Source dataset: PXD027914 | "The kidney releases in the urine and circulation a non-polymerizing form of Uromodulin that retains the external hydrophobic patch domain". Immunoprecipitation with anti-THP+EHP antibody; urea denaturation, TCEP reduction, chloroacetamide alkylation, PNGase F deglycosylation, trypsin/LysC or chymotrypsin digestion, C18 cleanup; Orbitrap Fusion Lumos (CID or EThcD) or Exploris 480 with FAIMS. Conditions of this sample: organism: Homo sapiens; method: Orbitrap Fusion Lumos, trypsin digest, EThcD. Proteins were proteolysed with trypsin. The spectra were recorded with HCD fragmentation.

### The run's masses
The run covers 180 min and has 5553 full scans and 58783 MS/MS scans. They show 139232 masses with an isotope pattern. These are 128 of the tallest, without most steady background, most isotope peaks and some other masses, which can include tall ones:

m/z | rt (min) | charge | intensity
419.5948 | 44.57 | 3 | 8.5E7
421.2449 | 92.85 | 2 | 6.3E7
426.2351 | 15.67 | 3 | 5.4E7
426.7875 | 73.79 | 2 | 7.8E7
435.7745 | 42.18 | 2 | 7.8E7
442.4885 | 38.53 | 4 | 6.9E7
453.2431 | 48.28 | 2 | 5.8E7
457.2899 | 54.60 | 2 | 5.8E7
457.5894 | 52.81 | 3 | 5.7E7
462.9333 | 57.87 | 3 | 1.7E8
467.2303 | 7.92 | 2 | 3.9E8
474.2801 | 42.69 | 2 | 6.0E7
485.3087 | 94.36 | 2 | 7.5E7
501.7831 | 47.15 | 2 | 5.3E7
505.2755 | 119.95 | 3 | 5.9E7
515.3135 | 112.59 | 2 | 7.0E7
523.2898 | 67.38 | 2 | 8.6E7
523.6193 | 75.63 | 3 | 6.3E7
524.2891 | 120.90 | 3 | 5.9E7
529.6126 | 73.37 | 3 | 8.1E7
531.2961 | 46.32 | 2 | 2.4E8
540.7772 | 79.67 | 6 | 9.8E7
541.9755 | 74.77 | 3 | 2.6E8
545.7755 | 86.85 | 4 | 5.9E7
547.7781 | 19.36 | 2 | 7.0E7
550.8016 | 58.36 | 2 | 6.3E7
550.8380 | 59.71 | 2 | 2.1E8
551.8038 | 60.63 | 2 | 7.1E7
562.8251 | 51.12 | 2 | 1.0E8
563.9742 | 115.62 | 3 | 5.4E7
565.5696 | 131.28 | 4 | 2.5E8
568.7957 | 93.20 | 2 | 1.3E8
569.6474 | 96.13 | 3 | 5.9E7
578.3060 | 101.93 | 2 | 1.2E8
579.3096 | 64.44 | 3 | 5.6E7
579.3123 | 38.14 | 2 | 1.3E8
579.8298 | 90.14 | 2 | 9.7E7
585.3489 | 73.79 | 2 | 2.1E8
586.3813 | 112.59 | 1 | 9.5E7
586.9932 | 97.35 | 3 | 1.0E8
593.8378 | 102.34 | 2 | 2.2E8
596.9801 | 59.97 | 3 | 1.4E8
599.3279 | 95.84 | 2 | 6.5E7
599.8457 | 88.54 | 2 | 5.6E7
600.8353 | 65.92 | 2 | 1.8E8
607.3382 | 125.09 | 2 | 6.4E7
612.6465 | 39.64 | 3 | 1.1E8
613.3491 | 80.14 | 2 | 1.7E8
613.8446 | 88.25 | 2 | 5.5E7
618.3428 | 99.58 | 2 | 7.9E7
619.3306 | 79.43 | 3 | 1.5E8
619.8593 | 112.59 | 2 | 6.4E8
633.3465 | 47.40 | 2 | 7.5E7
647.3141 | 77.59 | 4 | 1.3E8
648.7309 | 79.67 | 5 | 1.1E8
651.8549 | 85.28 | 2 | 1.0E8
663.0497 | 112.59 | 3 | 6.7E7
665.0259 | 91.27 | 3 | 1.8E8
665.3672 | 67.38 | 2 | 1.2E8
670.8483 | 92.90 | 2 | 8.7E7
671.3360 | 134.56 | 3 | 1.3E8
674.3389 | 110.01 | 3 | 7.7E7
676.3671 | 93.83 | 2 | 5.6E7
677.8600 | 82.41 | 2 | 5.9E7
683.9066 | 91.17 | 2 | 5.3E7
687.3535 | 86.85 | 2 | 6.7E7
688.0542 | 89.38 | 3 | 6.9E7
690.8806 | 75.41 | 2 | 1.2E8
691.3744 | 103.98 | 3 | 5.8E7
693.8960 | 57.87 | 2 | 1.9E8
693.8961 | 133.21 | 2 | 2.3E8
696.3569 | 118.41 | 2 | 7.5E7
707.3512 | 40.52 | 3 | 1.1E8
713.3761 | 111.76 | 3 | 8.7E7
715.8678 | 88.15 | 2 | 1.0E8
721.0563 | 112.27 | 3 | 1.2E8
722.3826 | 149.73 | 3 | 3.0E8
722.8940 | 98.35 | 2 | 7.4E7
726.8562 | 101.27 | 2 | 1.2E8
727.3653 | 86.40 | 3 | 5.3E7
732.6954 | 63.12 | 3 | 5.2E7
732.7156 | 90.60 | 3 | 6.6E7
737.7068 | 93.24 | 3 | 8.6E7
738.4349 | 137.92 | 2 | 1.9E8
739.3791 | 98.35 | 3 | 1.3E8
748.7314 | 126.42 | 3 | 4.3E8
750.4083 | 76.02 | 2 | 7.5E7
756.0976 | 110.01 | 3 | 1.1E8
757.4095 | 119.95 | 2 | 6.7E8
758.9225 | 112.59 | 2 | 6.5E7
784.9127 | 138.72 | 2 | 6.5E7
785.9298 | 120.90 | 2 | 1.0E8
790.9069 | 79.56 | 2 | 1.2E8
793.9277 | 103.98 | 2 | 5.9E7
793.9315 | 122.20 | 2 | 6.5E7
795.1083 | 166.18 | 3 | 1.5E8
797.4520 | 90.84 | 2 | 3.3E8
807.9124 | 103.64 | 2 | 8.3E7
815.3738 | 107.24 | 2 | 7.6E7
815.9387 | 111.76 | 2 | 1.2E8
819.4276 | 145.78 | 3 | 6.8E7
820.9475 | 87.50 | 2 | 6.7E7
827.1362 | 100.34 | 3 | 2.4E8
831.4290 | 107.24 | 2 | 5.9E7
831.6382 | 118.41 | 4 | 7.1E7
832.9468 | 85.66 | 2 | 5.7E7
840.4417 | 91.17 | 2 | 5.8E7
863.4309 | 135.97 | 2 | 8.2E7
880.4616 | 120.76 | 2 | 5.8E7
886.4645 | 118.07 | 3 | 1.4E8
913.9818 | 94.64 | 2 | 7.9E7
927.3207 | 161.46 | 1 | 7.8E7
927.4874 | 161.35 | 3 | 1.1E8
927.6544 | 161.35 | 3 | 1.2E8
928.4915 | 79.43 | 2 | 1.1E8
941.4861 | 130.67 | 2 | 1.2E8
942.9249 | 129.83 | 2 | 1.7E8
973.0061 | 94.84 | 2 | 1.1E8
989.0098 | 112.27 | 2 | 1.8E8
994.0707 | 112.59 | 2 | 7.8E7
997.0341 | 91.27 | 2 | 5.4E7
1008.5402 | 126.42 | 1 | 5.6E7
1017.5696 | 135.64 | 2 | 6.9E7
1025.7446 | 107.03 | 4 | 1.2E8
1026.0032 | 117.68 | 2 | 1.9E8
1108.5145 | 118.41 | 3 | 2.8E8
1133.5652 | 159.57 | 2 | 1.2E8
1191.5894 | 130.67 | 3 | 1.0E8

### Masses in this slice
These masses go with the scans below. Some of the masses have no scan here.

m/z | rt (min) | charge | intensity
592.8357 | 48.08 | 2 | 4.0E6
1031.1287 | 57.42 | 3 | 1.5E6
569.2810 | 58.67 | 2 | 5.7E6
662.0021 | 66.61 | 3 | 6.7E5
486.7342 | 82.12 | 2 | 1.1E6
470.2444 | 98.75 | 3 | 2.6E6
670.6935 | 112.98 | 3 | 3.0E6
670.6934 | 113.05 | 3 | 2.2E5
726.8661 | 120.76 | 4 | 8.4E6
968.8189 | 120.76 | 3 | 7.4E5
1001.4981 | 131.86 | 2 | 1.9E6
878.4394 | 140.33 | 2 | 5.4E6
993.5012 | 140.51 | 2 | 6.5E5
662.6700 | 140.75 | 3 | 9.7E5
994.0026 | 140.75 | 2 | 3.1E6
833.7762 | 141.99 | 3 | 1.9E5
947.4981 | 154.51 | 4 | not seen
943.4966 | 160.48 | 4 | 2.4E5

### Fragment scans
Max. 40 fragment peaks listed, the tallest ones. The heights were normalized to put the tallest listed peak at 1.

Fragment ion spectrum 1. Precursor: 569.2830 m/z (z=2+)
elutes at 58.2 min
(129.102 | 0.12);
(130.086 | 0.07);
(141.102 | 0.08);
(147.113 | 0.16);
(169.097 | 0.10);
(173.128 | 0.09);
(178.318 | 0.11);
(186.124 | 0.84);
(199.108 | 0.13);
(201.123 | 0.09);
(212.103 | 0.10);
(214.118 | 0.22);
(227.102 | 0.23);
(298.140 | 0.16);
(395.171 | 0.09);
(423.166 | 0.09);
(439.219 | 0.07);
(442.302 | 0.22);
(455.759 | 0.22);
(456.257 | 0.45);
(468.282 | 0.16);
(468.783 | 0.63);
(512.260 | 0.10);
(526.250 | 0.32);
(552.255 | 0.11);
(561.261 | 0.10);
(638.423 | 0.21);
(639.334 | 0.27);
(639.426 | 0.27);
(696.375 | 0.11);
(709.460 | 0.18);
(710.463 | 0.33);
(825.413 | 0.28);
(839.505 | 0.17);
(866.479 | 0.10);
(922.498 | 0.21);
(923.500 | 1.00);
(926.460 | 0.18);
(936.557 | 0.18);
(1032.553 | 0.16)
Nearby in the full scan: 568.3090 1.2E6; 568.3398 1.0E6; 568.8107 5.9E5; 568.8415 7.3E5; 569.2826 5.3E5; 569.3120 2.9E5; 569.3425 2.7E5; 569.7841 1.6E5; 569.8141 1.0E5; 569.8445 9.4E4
Peptide: NPTWLSYEK
Estimated confidence: 99%
Explained peaks: 147.113 = y_1 | 439.219 = y_3 | 526.250 = y_4 | 639.334 = y_5 | 825.413 = y_6 | 926.460 = y_7 | 512.260 = y_8(2+) | 212.103 = b_2 | 129.102 = y_1-H2O | 130.086 = y_1-NH3

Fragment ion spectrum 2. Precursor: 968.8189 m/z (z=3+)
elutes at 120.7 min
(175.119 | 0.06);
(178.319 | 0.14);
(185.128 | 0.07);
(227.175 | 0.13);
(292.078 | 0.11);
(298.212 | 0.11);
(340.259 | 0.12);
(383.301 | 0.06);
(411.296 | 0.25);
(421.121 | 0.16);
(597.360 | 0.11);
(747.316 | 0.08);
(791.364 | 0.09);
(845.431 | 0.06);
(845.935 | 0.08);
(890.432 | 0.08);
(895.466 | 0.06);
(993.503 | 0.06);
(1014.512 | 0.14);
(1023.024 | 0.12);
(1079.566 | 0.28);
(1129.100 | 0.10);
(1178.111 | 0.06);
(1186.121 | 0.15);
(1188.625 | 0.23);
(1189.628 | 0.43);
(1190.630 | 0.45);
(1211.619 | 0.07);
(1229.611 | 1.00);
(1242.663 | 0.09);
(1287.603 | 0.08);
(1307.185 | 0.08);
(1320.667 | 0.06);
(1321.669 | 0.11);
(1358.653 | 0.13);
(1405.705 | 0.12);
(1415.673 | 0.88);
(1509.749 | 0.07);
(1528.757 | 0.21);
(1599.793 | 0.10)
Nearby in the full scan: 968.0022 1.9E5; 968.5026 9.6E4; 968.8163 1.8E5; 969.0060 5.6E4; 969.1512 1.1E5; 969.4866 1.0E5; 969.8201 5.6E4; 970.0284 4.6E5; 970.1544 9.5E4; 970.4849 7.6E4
Peptide: MC[+57.0215]ELNVIQQVANVGHTSIVQNAWHR
Estimated confidence: 90%
Explained peaks: 175.119 = y_1 | 1211.619 = y_10 | 1405.705 = y_12 | 845.431 = y_15(2+) | 1023.024 = y_18(2+) | 1079.566 = y_19(2+) | 1129.100 = y_20(2+) | 1186.121 = y_21(2+) | 1242.663 = y_22(2+) | 1307.185 = y_23(2+) | 292.078 = b_2 | 421.121 = b_3 | 747.316 = b_6 | 1014.512 = y_18-NH3(2+) | 845.935 = y_15(2+) isotope

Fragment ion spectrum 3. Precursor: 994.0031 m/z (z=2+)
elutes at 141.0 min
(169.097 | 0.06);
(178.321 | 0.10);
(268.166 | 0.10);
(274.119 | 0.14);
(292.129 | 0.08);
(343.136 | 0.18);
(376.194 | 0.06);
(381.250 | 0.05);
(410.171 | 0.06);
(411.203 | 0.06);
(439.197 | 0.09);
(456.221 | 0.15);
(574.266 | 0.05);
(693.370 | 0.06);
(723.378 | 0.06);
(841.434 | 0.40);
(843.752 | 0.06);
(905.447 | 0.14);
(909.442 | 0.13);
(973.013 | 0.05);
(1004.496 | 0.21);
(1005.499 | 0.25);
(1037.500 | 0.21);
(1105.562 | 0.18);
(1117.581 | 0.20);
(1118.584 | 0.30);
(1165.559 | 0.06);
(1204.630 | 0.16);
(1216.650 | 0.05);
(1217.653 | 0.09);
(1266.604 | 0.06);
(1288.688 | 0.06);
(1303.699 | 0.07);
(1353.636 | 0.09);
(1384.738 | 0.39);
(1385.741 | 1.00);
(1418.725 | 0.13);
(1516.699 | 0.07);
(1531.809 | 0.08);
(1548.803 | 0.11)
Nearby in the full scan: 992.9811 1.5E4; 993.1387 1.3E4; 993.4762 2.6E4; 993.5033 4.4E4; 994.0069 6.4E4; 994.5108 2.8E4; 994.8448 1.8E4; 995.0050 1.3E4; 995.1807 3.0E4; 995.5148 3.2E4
Peptide: GSFFYPAVLYPVNPQMR picked at isotope +1
Estimated confidence: 90%
Explained peaks: 841.434 = y_7 | 1004.496 = y_8 | 1117.581 = y_9 | 1216.650 = y_10 | 1384.738 = y_12 | 292.129 = b_3 | 439.197 = b_4 | 274.119 = b_3-H2O | 411.203 = a_4 | 268.166 = int. PAV | 381.250 = int. PAVL | 1005.499 = y_8 isotope | 1118.584 = y_9 isotope | 1217.653 = y_10 isotope | 1385.741 = y_12 isotope

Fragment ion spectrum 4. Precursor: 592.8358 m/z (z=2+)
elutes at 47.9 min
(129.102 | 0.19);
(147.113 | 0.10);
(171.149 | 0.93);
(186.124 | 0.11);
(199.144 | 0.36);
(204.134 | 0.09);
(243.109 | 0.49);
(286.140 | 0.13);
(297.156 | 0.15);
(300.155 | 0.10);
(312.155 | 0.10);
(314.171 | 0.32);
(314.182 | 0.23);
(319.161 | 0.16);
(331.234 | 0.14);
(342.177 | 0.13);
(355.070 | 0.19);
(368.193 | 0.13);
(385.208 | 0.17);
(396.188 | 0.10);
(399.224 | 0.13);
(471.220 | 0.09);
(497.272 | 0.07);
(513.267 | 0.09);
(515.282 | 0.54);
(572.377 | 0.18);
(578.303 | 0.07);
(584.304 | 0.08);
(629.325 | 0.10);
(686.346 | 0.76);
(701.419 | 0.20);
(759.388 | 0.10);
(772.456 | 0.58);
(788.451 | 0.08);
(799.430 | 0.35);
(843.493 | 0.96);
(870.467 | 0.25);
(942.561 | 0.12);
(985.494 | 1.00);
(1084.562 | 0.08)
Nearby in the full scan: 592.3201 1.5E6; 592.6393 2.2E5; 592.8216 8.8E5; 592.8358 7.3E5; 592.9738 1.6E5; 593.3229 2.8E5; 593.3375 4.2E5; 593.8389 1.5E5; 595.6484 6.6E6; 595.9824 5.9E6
Peptide: AGNVAAEGAIAIK
Estimated confidence: 50%
Could also be: AGNVAAEGAIALK (confidence 50%)
Leucine and isoleucine cannot be told apart here.
Explained peaks under the best match: 147.113 = y_1 | 331.234 = y_3 | 572.377 = y_6 | 701.419 = y_7 | 772.456 = y_8 | 843.493 = y_9 | 942.561 = y_10 | 243.109 = b_3 | 342.177 = b_4 | 129.102 = y_1-H2O | 396.188 = b_5-NH3 | 314.182 = a_4
Likely co-fragmented peptide: VVDALGNPVDGK/2 at m/z 592.32, with 199.144 = b_2 | 204.134 = y_2 | 314.171 = b_3 | 319.161 = y_3 | 385.208 = b_4 | 515.282 = y_5 | 629.325 = y_6 | 686.346 = y_7 | 799.430 = y_8 | 870.467 = y_9 | 985.494 = y_10 | 1084.562 = y_11

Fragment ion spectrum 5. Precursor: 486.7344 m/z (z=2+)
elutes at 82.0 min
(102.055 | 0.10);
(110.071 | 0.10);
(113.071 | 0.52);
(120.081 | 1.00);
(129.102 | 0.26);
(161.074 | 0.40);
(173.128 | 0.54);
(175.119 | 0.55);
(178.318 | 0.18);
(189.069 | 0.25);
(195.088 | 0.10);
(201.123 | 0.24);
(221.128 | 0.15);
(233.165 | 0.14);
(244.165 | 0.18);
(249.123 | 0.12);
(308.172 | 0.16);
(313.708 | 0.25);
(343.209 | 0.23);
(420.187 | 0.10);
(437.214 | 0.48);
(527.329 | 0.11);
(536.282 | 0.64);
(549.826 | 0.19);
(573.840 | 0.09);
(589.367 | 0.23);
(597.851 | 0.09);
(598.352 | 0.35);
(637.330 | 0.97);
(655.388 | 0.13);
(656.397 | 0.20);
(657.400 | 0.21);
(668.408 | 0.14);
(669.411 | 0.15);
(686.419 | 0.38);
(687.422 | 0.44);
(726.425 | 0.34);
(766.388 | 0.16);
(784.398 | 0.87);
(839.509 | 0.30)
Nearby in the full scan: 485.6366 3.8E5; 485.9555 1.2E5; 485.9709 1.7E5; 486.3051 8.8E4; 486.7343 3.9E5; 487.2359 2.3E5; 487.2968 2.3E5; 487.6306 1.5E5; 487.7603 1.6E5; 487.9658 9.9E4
Peptide: GMFTVFDR
Estimated confidence: 99%
Explained peaks: 175.119 = y_1 | 437.214 = y_3 | 536.282 = y_4 | 637.330 = y_5 | 784.398 = y_6 | 189.069 = b_2 | 420.187 = y_3-NH3 | 766.388 = y_6-H2O | 161.074 = a_2 | 221.128 = int. FT-CO | 249.123 = int. FT | 120.081 = Imm-F
Likely co-fragmented peptide: SLIIGHLAQALPAR/3 at m/z 487.30, with 201.123 = b_2 | 343.209 = y_3 | 527.329 = y_5 | 655.388 = y_6 | 726.425 = y_7 | 839.509 = y_8

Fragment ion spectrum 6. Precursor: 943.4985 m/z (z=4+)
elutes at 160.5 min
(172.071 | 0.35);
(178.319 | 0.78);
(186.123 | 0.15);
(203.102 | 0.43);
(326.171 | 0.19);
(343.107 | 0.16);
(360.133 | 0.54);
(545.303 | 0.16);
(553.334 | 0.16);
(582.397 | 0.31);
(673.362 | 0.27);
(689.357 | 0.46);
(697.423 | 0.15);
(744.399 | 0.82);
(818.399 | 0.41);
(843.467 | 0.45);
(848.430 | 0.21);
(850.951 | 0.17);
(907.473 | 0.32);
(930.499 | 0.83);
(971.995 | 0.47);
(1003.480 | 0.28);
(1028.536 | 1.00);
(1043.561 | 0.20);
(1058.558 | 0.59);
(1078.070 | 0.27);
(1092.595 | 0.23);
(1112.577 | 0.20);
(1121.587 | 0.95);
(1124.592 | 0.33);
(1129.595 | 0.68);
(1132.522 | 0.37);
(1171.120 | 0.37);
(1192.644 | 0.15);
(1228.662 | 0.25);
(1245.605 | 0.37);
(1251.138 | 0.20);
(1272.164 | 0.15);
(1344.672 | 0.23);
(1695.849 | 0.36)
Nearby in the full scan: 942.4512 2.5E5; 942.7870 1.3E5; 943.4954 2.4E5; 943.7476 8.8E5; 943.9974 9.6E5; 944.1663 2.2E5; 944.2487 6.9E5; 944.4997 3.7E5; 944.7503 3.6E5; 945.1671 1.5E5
Peptide: [+43.0058]-QMGVPVHINIEEIRKPELDGMLVAQSVAQQLER
Estimated confidence: 40%
Could also be: something unlisted (confidence 60%)
Explained peaks: 545.303 = y_4 | 673.362 = y_5 | 744.399 = y_6 | 843.467 = y_7 | 930.499 = y_8 | 1058.558 = y_9 | 1129.595 = y_10 | 1228.662 = y_11 | 172.071 = b_1 | 360.133 = b_3 | 1121.587 = b_19(2+) | 1272.164 = b_22(2+) | 1112.577 = y_10-NH3 | 343.107 = b_3-NH3

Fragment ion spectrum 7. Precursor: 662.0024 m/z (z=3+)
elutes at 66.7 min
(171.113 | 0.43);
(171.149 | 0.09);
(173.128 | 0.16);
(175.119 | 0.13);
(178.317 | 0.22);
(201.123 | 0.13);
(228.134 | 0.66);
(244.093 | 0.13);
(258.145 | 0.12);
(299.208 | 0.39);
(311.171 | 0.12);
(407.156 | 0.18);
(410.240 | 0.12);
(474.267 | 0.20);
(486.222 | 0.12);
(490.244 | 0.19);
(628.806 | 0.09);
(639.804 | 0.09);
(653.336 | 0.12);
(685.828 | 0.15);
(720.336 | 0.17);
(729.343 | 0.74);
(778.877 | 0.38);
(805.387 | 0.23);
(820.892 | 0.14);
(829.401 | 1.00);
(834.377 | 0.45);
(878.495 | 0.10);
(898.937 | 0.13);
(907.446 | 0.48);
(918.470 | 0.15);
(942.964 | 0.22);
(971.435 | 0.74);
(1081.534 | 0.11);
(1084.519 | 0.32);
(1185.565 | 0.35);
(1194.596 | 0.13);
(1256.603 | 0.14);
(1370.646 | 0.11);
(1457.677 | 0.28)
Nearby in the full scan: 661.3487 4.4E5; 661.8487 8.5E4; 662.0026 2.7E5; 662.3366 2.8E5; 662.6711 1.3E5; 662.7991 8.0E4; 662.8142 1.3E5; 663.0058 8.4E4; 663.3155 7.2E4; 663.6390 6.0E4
Peptide: VAGVTVSNATLHNMDEVAR
Estimated confidence: 99%
Explained peaks: 175.119 = y_1 | 474.267 = y_4 | 720.336 = y_6 | 834.377 = y_7 | 971.435 = y_8 | 486.222 = y_8(2+) | 1084.519 = y_9 | 1185.565 = y_10 | 1256.603 = y_11 | 628.806 = y_11(2+) | 1370.646 = y_12 | 685.828 = y_12(2+) | 1457.677 = y_13 | 729.343 = y_13(2+) | 778.877 = y_14(2+) | 829.401 = y_15(2+) | 907.446 = y_17(2+) | 942.964 = y_18(2+) | 171.113 = b_2 | 228.134 = b_3 | 820.892 = y_15-NH3(2+) | 898.937 = y_17-NH3(2+) | 410.240 = b_5-H2O | 173.128 = int. VT-CO | 201.123 = int. VT | 258.145 = int. GVT

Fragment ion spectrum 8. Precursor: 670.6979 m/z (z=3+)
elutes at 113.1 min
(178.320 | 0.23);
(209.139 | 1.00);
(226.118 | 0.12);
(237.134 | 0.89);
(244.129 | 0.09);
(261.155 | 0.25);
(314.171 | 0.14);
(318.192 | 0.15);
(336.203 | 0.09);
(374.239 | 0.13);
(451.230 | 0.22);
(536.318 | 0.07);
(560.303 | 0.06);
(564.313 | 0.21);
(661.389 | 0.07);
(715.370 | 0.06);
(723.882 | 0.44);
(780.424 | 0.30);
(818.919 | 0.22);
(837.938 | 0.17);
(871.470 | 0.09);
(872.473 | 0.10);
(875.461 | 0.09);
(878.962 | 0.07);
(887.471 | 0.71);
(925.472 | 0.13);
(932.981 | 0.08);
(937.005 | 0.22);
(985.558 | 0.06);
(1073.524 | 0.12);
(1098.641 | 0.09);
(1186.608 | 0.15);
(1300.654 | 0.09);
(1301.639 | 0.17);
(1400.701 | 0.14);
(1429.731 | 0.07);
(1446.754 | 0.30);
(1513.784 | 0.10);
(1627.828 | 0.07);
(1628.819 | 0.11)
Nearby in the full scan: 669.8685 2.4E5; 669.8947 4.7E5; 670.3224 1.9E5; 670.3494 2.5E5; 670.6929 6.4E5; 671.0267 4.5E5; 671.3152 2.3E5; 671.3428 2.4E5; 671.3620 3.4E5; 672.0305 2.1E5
Peptide: HVVDIPELDRLYGELNK
Estimated confidence: 90%
Explained peaks: 261.155 = y_2 | 374.239 = y_3 | 560.303 = y_5 | 1446.754 = y_12 | 723.882 = y_12(2+) | 780.424 = y_13(2+) | 837.938 = y_14(2+) | 887.471 = y_15(2+) | 937.005 = y_16(2+) | 237.134 = b_2 | 336.203 = b_3 | 451.230 = b_4 | 226.118 = b_4(2+) | 564.313 = b_5 | 818.919 = b_14(2+) | 875.461 = b_15(2+) | 244.129 = y_2-NH3 | 1429.731 = y_12-NH3 | 715.370 = y_12-NH3(2+) | 878.962 = y_15-NH3(2+) | 318.192 = b_3-H2O | 209.139 = a_2 | 536.318 = a_5 | 314.171 = int. VVD

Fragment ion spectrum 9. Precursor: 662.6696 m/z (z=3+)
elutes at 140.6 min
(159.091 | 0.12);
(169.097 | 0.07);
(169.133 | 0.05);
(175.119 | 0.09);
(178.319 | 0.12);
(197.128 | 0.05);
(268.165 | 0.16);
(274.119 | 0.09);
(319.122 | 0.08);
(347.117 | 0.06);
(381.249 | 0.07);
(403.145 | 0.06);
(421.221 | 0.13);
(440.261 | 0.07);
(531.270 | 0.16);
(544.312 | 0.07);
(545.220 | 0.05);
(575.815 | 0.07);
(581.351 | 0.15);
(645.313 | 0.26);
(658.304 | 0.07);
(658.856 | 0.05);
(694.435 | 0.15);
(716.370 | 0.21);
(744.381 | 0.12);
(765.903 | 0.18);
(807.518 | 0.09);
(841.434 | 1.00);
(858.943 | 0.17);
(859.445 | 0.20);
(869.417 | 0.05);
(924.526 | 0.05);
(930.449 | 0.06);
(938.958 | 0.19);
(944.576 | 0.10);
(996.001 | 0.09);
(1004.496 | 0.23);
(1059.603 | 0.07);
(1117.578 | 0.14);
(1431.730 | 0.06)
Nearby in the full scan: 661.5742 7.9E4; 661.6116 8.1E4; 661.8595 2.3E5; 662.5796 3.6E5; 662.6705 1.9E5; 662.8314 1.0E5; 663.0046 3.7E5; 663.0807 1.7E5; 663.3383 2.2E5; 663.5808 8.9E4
Peptide: GSFFYPAVLYPVNPQMR
Estimated confidence: 90%
Explained peaks: 175.119 = y_1 | 531.270 = y_4 | 645.313 = y_5 | 744.381 = y_6 | 841.434 = y_7 | 421.221 = y_7(2+) | 1004.496 = y_8 | 1117.578 = y_9 | 869.417 = b_8 | 274.119 = b_3-H2O | 169.097 = int. PA | 169.133 = int. PV-CO | 197.128 = int. PV | 268.165 = int. PAV | 381.249 = int. PAVL | 544.312 = int. PAVLY

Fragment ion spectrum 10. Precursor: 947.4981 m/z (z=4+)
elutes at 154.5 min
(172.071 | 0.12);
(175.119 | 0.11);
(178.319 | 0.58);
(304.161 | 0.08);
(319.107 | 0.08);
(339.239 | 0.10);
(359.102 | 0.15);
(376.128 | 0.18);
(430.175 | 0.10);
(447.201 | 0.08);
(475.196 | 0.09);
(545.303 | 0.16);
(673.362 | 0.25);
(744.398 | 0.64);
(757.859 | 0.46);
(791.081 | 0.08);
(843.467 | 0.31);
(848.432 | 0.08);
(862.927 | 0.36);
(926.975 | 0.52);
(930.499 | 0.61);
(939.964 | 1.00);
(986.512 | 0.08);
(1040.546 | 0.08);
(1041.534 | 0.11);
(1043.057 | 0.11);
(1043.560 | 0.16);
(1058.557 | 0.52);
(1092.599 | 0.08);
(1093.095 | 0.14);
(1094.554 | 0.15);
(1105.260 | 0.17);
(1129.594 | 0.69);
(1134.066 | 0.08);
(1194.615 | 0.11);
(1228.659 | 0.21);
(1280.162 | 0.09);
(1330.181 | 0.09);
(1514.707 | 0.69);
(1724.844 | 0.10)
Peptide: [+43.0058]-QM[+15.9949]GVPVHINIEEIRKPELDGMLVAQSVAQQLER
Estimated confidence: 40%
Could also be: something unlisted (confidence 60%)
Explained peaks: 175.119 = y_1 | 304.161 = y_2 | 545.303 = y_4 | 673.362 = y_5 | 744.398 = y_6 | 843.467 = y_7 | 930.499 = y_8 | 1058.557 = y_9 | 1129.594 = y_10 | 1228.659 = y_11 | 172.071 = b_1 | 319.107 = b_2 | 376.128 = b_3 | 475.196 = b_4 | 1280.162 = b_22(2+) | 1040.546 = y_9-H2O | 1041.534 = y_9-NH3 | 359.102 = b_3-NH3 | 447.201 = a_4

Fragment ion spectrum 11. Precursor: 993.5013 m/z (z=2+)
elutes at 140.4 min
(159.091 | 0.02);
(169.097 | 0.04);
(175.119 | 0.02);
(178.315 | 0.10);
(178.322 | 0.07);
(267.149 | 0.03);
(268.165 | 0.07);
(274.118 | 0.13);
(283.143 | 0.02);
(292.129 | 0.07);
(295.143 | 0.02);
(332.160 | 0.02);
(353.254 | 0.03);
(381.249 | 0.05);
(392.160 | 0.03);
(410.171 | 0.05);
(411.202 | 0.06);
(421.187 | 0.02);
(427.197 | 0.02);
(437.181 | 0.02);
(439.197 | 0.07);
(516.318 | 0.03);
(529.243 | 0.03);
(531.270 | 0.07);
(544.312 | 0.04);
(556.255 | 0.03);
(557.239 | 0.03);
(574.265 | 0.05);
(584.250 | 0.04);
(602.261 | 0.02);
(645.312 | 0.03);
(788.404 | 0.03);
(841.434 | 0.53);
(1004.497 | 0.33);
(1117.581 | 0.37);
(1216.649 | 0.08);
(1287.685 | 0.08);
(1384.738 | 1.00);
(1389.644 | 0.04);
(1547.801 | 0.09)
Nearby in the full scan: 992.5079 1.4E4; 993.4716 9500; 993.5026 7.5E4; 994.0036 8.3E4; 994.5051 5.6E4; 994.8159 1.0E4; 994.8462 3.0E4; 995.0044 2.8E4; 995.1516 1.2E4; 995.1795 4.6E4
Same neutral mass as scan 9, at another charge and at about the same time. Recurring here: scan 9's y_1, y_4, y_5, y_7, y_8 and y_9.
Peptide: GSFFYPAVLYPVNPQMR
Estimated confidence: 99%
Explained peaks: 175.119 = y_1 | 531.270 = y_4 | 645.312 = y_5 | 841.434 = y_7 | 1004.497 = y_8 | 1117.581 = y_9 | 1216.649 = y_10 | 1287.685 = y_11 | 1384.738 = y_12 | 1547.801 = y_13 | 292.129 = b_3 | 439.197 = b_4 | 602.261 = b_5 | 274.118 = b_3-H2O | 421.187 = b_4-H2O | 584.250 = b_5-H2O | 411.202 = a_4 | 574.265 = a_5 | 169.097 = int. PA | 267.149 = int. FF-CO | 268.165 = int. PAV | 295.143 = int. FF | 332.160 = int. YPA | 381.249 = int. PAVL | 544.312 = int. PAVLY

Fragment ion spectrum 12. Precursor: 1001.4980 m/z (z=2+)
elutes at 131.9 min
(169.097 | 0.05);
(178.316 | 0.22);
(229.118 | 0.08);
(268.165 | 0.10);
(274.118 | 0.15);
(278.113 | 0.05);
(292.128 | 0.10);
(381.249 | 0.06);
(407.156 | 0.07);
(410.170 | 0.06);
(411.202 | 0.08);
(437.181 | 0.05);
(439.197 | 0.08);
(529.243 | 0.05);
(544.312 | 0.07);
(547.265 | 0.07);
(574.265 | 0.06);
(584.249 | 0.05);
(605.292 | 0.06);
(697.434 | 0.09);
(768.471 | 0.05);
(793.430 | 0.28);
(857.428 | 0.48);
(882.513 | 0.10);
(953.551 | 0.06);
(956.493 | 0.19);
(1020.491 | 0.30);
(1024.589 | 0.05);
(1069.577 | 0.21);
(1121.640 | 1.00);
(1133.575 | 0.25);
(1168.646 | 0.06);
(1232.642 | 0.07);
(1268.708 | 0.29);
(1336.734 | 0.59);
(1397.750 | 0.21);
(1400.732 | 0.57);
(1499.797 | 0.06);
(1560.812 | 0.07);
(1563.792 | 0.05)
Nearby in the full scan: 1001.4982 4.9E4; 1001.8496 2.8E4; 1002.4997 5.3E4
Against scan 11, this peptide measures about 15.99 Da heavier. Shared peaks include scan 11's b_3 and b_4. Shifted by that mass: scan 11's y_4 to 547.265, y_7 to 857.428, y_8 to 1020.491, y_9 to 1133.575, y_10 to 1232.642.
Peptide: GSFFYPAVLYPVNPQM[+15.9949]R
Estimated confidence: 99%
Explained peaks: 547.265 = y_4 | 857.428 = y_7 | 1020.491 = y_8 | 1133.575 = y_9 | 1232.642 = y_10 | 1400.732 = y_12 | 1563.792 = y_13 | 292.128 = b_3 | 439.197 = b_4 | 793.430 = y_7-CH4SO | 956.493 = y_8-CH4SO | 1069.577 = y_9-CH4SO | 1168.646 = y_10-CH4SO | 1336.734 = y_12-CH4SO | 1499.797 = y_13-CH4SO | 274.118 = b_3-H2O | 584.249 = b_5-H2O | 411.202 = a_4 | 268.165 = int. PAV | 381.249 = int. PAVL | 544.312 = int. PAVLY

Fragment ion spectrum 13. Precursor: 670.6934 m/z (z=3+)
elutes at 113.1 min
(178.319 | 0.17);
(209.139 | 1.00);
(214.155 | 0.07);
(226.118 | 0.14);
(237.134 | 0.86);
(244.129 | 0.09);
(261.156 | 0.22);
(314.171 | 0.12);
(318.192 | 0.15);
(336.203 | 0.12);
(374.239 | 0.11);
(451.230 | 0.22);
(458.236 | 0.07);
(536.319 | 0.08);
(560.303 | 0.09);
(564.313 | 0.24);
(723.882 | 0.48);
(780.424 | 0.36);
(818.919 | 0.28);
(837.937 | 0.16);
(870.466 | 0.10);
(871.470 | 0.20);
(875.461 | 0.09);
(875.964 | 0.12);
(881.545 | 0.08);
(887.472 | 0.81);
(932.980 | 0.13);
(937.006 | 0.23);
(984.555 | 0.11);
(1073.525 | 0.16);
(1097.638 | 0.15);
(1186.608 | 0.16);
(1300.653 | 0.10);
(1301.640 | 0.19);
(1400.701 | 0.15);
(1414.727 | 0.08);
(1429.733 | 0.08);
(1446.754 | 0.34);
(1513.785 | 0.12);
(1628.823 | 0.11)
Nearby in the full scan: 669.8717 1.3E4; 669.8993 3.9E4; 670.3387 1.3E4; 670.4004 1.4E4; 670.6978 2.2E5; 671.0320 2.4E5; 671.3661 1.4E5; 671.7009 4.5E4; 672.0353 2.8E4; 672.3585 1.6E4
The same precursor as scan 8 and at about the same time. The peaks in common include that scan's y_3, y_5, y_12, y_12(2+), y_13(2+), y_14(2+), y_15(2+) and y_16(2+).
Peptide: HVVDIPELDRLYGELNK
Estimated confidence: 99%
Explained peaks: 261.156 = y_2 | 374.239 = y_3 | 560.303 = y_5 | 1446.754 = y_12 | 723.882 = y_12(2+) | 780.424 = y_13(2+) | 837.937 = y_14(2+) | 887.472 = y_15(2+) | 937.006 = y_16(2+) | 237.134 = b_2 | 336.203 = b_3 | 451.230 = b_4 | 226.118 = b_4(2+) | 564.313 = b_5 | 818.919 = b_14(2+) | 875.461 = b_15(2+) | 244.129 = y_2-NH3 | 1429.733 = y_12-NH3 | 318.192 = b_3-H2O | 209.139 = a_2 | 536.319 = a_5 | 314.171 = int. VVD | 875.964 = b_15(2+) isotope

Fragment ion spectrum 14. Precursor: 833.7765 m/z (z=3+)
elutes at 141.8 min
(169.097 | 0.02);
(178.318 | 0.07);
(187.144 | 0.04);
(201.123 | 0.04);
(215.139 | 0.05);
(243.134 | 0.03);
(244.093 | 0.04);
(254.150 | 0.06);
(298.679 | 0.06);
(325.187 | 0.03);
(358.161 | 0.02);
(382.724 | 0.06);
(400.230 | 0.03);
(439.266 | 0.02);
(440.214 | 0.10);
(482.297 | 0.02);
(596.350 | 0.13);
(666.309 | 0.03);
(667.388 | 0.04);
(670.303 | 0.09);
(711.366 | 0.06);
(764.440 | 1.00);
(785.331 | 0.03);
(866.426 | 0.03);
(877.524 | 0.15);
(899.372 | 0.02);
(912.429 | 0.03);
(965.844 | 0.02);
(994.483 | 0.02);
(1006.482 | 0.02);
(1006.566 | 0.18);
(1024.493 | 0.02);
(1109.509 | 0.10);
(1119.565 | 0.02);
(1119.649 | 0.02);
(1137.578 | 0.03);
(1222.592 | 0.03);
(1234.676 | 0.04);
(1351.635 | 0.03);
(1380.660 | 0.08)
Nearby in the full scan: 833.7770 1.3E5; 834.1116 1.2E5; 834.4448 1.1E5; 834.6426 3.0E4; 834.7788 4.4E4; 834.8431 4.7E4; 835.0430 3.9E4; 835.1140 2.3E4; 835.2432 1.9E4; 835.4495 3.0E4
Peptide: ASLPINDPESLQDIELPAPVAGPR
Estimated confidence: 99%
Explained peaks: 400.230 = y_4 | 298.679 = y_6(2+) | 667.388 = y_7 | 764.440 = y_8 | 382.724 = y_8(2+) | 877.524 = y_9 | 439.266 = y_9(2+) | 1006.566 = y_10 | 1119.649 = y_11 | 1234.676 = y_12 | 482.297 = b_5 | 711.366 = b_7 | 1024.493 = b_10 | 1137.578 = b_11 | 1380.660 = b_13 | 254.150 = b_3-H2O | 1006.482 = b_10-H2O | 1119.565 = b_11-H2O | 169.097 = int. PA | 201.123 = int. SL | 215.139 = int. IE-CO | 243.134 = int. IE | 244.093 = int. QD | 325.187 = int. PIN | 358.161 = int. DIE | 440.214 = int. PIND | 666.309 = int. PINDPE | 670.303 = int. PESLQD

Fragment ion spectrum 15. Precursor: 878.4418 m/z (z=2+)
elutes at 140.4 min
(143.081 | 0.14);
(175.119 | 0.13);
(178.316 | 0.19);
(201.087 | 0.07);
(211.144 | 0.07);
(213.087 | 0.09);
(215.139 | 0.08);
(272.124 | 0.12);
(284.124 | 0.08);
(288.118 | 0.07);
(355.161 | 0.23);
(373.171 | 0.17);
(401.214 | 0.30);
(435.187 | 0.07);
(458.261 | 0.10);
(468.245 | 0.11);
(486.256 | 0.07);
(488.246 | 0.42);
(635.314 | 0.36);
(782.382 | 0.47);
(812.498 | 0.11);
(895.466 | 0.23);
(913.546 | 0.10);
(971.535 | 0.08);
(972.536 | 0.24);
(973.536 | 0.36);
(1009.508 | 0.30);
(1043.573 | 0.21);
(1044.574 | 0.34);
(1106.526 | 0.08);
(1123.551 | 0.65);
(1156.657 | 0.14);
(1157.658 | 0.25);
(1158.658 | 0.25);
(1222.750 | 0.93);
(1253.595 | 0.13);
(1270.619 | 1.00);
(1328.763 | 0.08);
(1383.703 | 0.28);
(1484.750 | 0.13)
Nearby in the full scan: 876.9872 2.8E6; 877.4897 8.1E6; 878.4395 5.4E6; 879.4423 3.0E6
Peptide: AAETLFNNLFFSPER
Estimated confidence: 99%
Explained peaks: 175.119 = y_1 | 401.214 = y_3 | 488.246 = y_4 | 635.314 = y_5 | 782.382 = y_6 | 895.466 = y_7 | 1009.508 = y_8 | 1123.551 = y_9 | 1270.619 = y_10 | 1383.703 = y_11 | 1484.750 = y_12 | 143.081 = b_2 | 272.124 = b_3 | 373.171 = b_4 | 486.256 = b_5 | 1106.526 = y_9-NH3 | 1253.595 = y_10-NH3 | 355.161 = b_4-H2O | 468.245 = b_5-H2O | 458.261 = a_5 | 201.087 = int. AE | 215.139 = int. TL

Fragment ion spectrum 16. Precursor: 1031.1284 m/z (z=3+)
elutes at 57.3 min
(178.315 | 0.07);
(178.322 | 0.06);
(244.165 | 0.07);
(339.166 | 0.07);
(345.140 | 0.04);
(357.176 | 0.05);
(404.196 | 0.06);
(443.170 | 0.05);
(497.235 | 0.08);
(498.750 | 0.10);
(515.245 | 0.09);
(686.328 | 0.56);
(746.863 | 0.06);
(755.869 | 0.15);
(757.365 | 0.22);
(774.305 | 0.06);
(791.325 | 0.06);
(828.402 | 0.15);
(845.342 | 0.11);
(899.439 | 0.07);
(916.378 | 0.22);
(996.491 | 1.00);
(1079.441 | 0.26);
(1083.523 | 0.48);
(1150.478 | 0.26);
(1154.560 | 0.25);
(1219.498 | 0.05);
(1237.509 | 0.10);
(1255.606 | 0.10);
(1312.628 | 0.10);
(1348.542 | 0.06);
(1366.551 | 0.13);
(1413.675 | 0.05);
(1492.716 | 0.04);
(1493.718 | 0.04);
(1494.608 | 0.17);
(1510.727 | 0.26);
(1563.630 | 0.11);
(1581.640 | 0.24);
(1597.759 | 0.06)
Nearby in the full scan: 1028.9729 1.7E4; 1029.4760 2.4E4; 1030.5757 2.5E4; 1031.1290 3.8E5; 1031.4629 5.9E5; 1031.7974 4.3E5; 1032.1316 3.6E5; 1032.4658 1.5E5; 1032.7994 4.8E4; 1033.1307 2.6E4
Peptide: GVSYHDDAAYASEQSPTGTASPAAAPNAC[+57.0215]PK
Estimated confidence: 99%
Explained peaks: 244.165 = y_2 | 404.196 = y_3 | 686.328 = y_6 | 757.365 = y_7 | 828.402 = y_8 | 899.439 = y_9 | 996.491 = y_10 | 498.750 = y_10(2+) | 1083.523 = y_11 | 1154.560 = y_12 | 1255.606 = y_13 | 1312.628 = y_14 | 1413.675 = y_15 | 1510.727 = y_16 | 755.869 = y_16(2+) | 1597.759 = y_17 | 774.305 = b_7 | 845.342 = b_8 | 916.378 = b_9 | 1079.441 = b_10 | 1150.478 = b_11 | 1237.509 = b_12 | 1366.551 = b_13 | 1494.608 = b_14 | 1581.640 = b_15 | 791.325 = b_15(2+) | 1492.716 = y_16-H2O | 746.863 = y_16-H2O(2+) | 1219.498 = b_12-H2O | 1348.542 = b_13-H2O | 1563.630 = b_15-H2O | 345.140 = int. SEQ | 357.176 = int. PTGT | 443.170 = int. PNAC[+57.0215] | 515.245 = int. PTGTAS | 1493.718 = y_16-H2O isotope

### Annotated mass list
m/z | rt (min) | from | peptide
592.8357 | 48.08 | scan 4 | AGNVAAEGAIAIK (I or L uncertain)
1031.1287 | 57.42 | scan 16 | GVSYHDDAAYASEQSPTGTASPAAAPNAC[+57.0215]PK
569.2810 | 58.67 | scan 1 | NPTWLSYEK
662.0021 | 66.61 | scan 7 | VAGVTVSNATLHNMDEVAR
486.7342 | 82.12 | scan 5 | GMFTVFDR
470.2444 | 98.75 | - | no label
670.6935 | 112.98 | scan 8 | HVVDIPELDRLYGELNK
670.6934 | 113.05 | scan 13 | HVVDIPELDRLYGELNK
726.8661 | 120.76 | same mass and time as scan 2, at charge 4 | MC[+57.0215]ELNVIQQVANVGHTSIVQNAWHR
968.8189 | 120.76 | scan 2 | MC[+57.0215]ELNVIQQVANVGHTSIVQNAWHR
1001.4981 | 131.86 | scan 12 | GSFFYPAVLYPVNPQM[+15.9949]R
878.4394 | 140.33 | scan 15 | AAETLFNNLFFSPER
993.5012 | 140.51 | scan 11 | GSFFYPAVLYPVNPQMR
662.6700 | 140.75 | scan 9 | GSFFYPAVLYPVNPQMR
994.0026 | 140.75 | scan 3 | GSFFYPAVLYPVNPQMR picked at isotope +1
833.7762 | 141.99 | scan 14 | ASLPINDPESLQDIELPAPVAGPR
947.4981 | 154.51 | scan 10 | [+43.0058]-QM[+15.9949]GVPVHINIEEIRKPELDGMLVAQSVAQQLER (only a guess)
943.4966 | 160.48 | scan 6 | [+43.0058]-QMGVPVHINIEEIRKPELDGMLVAQSVAQQLER (only a guess)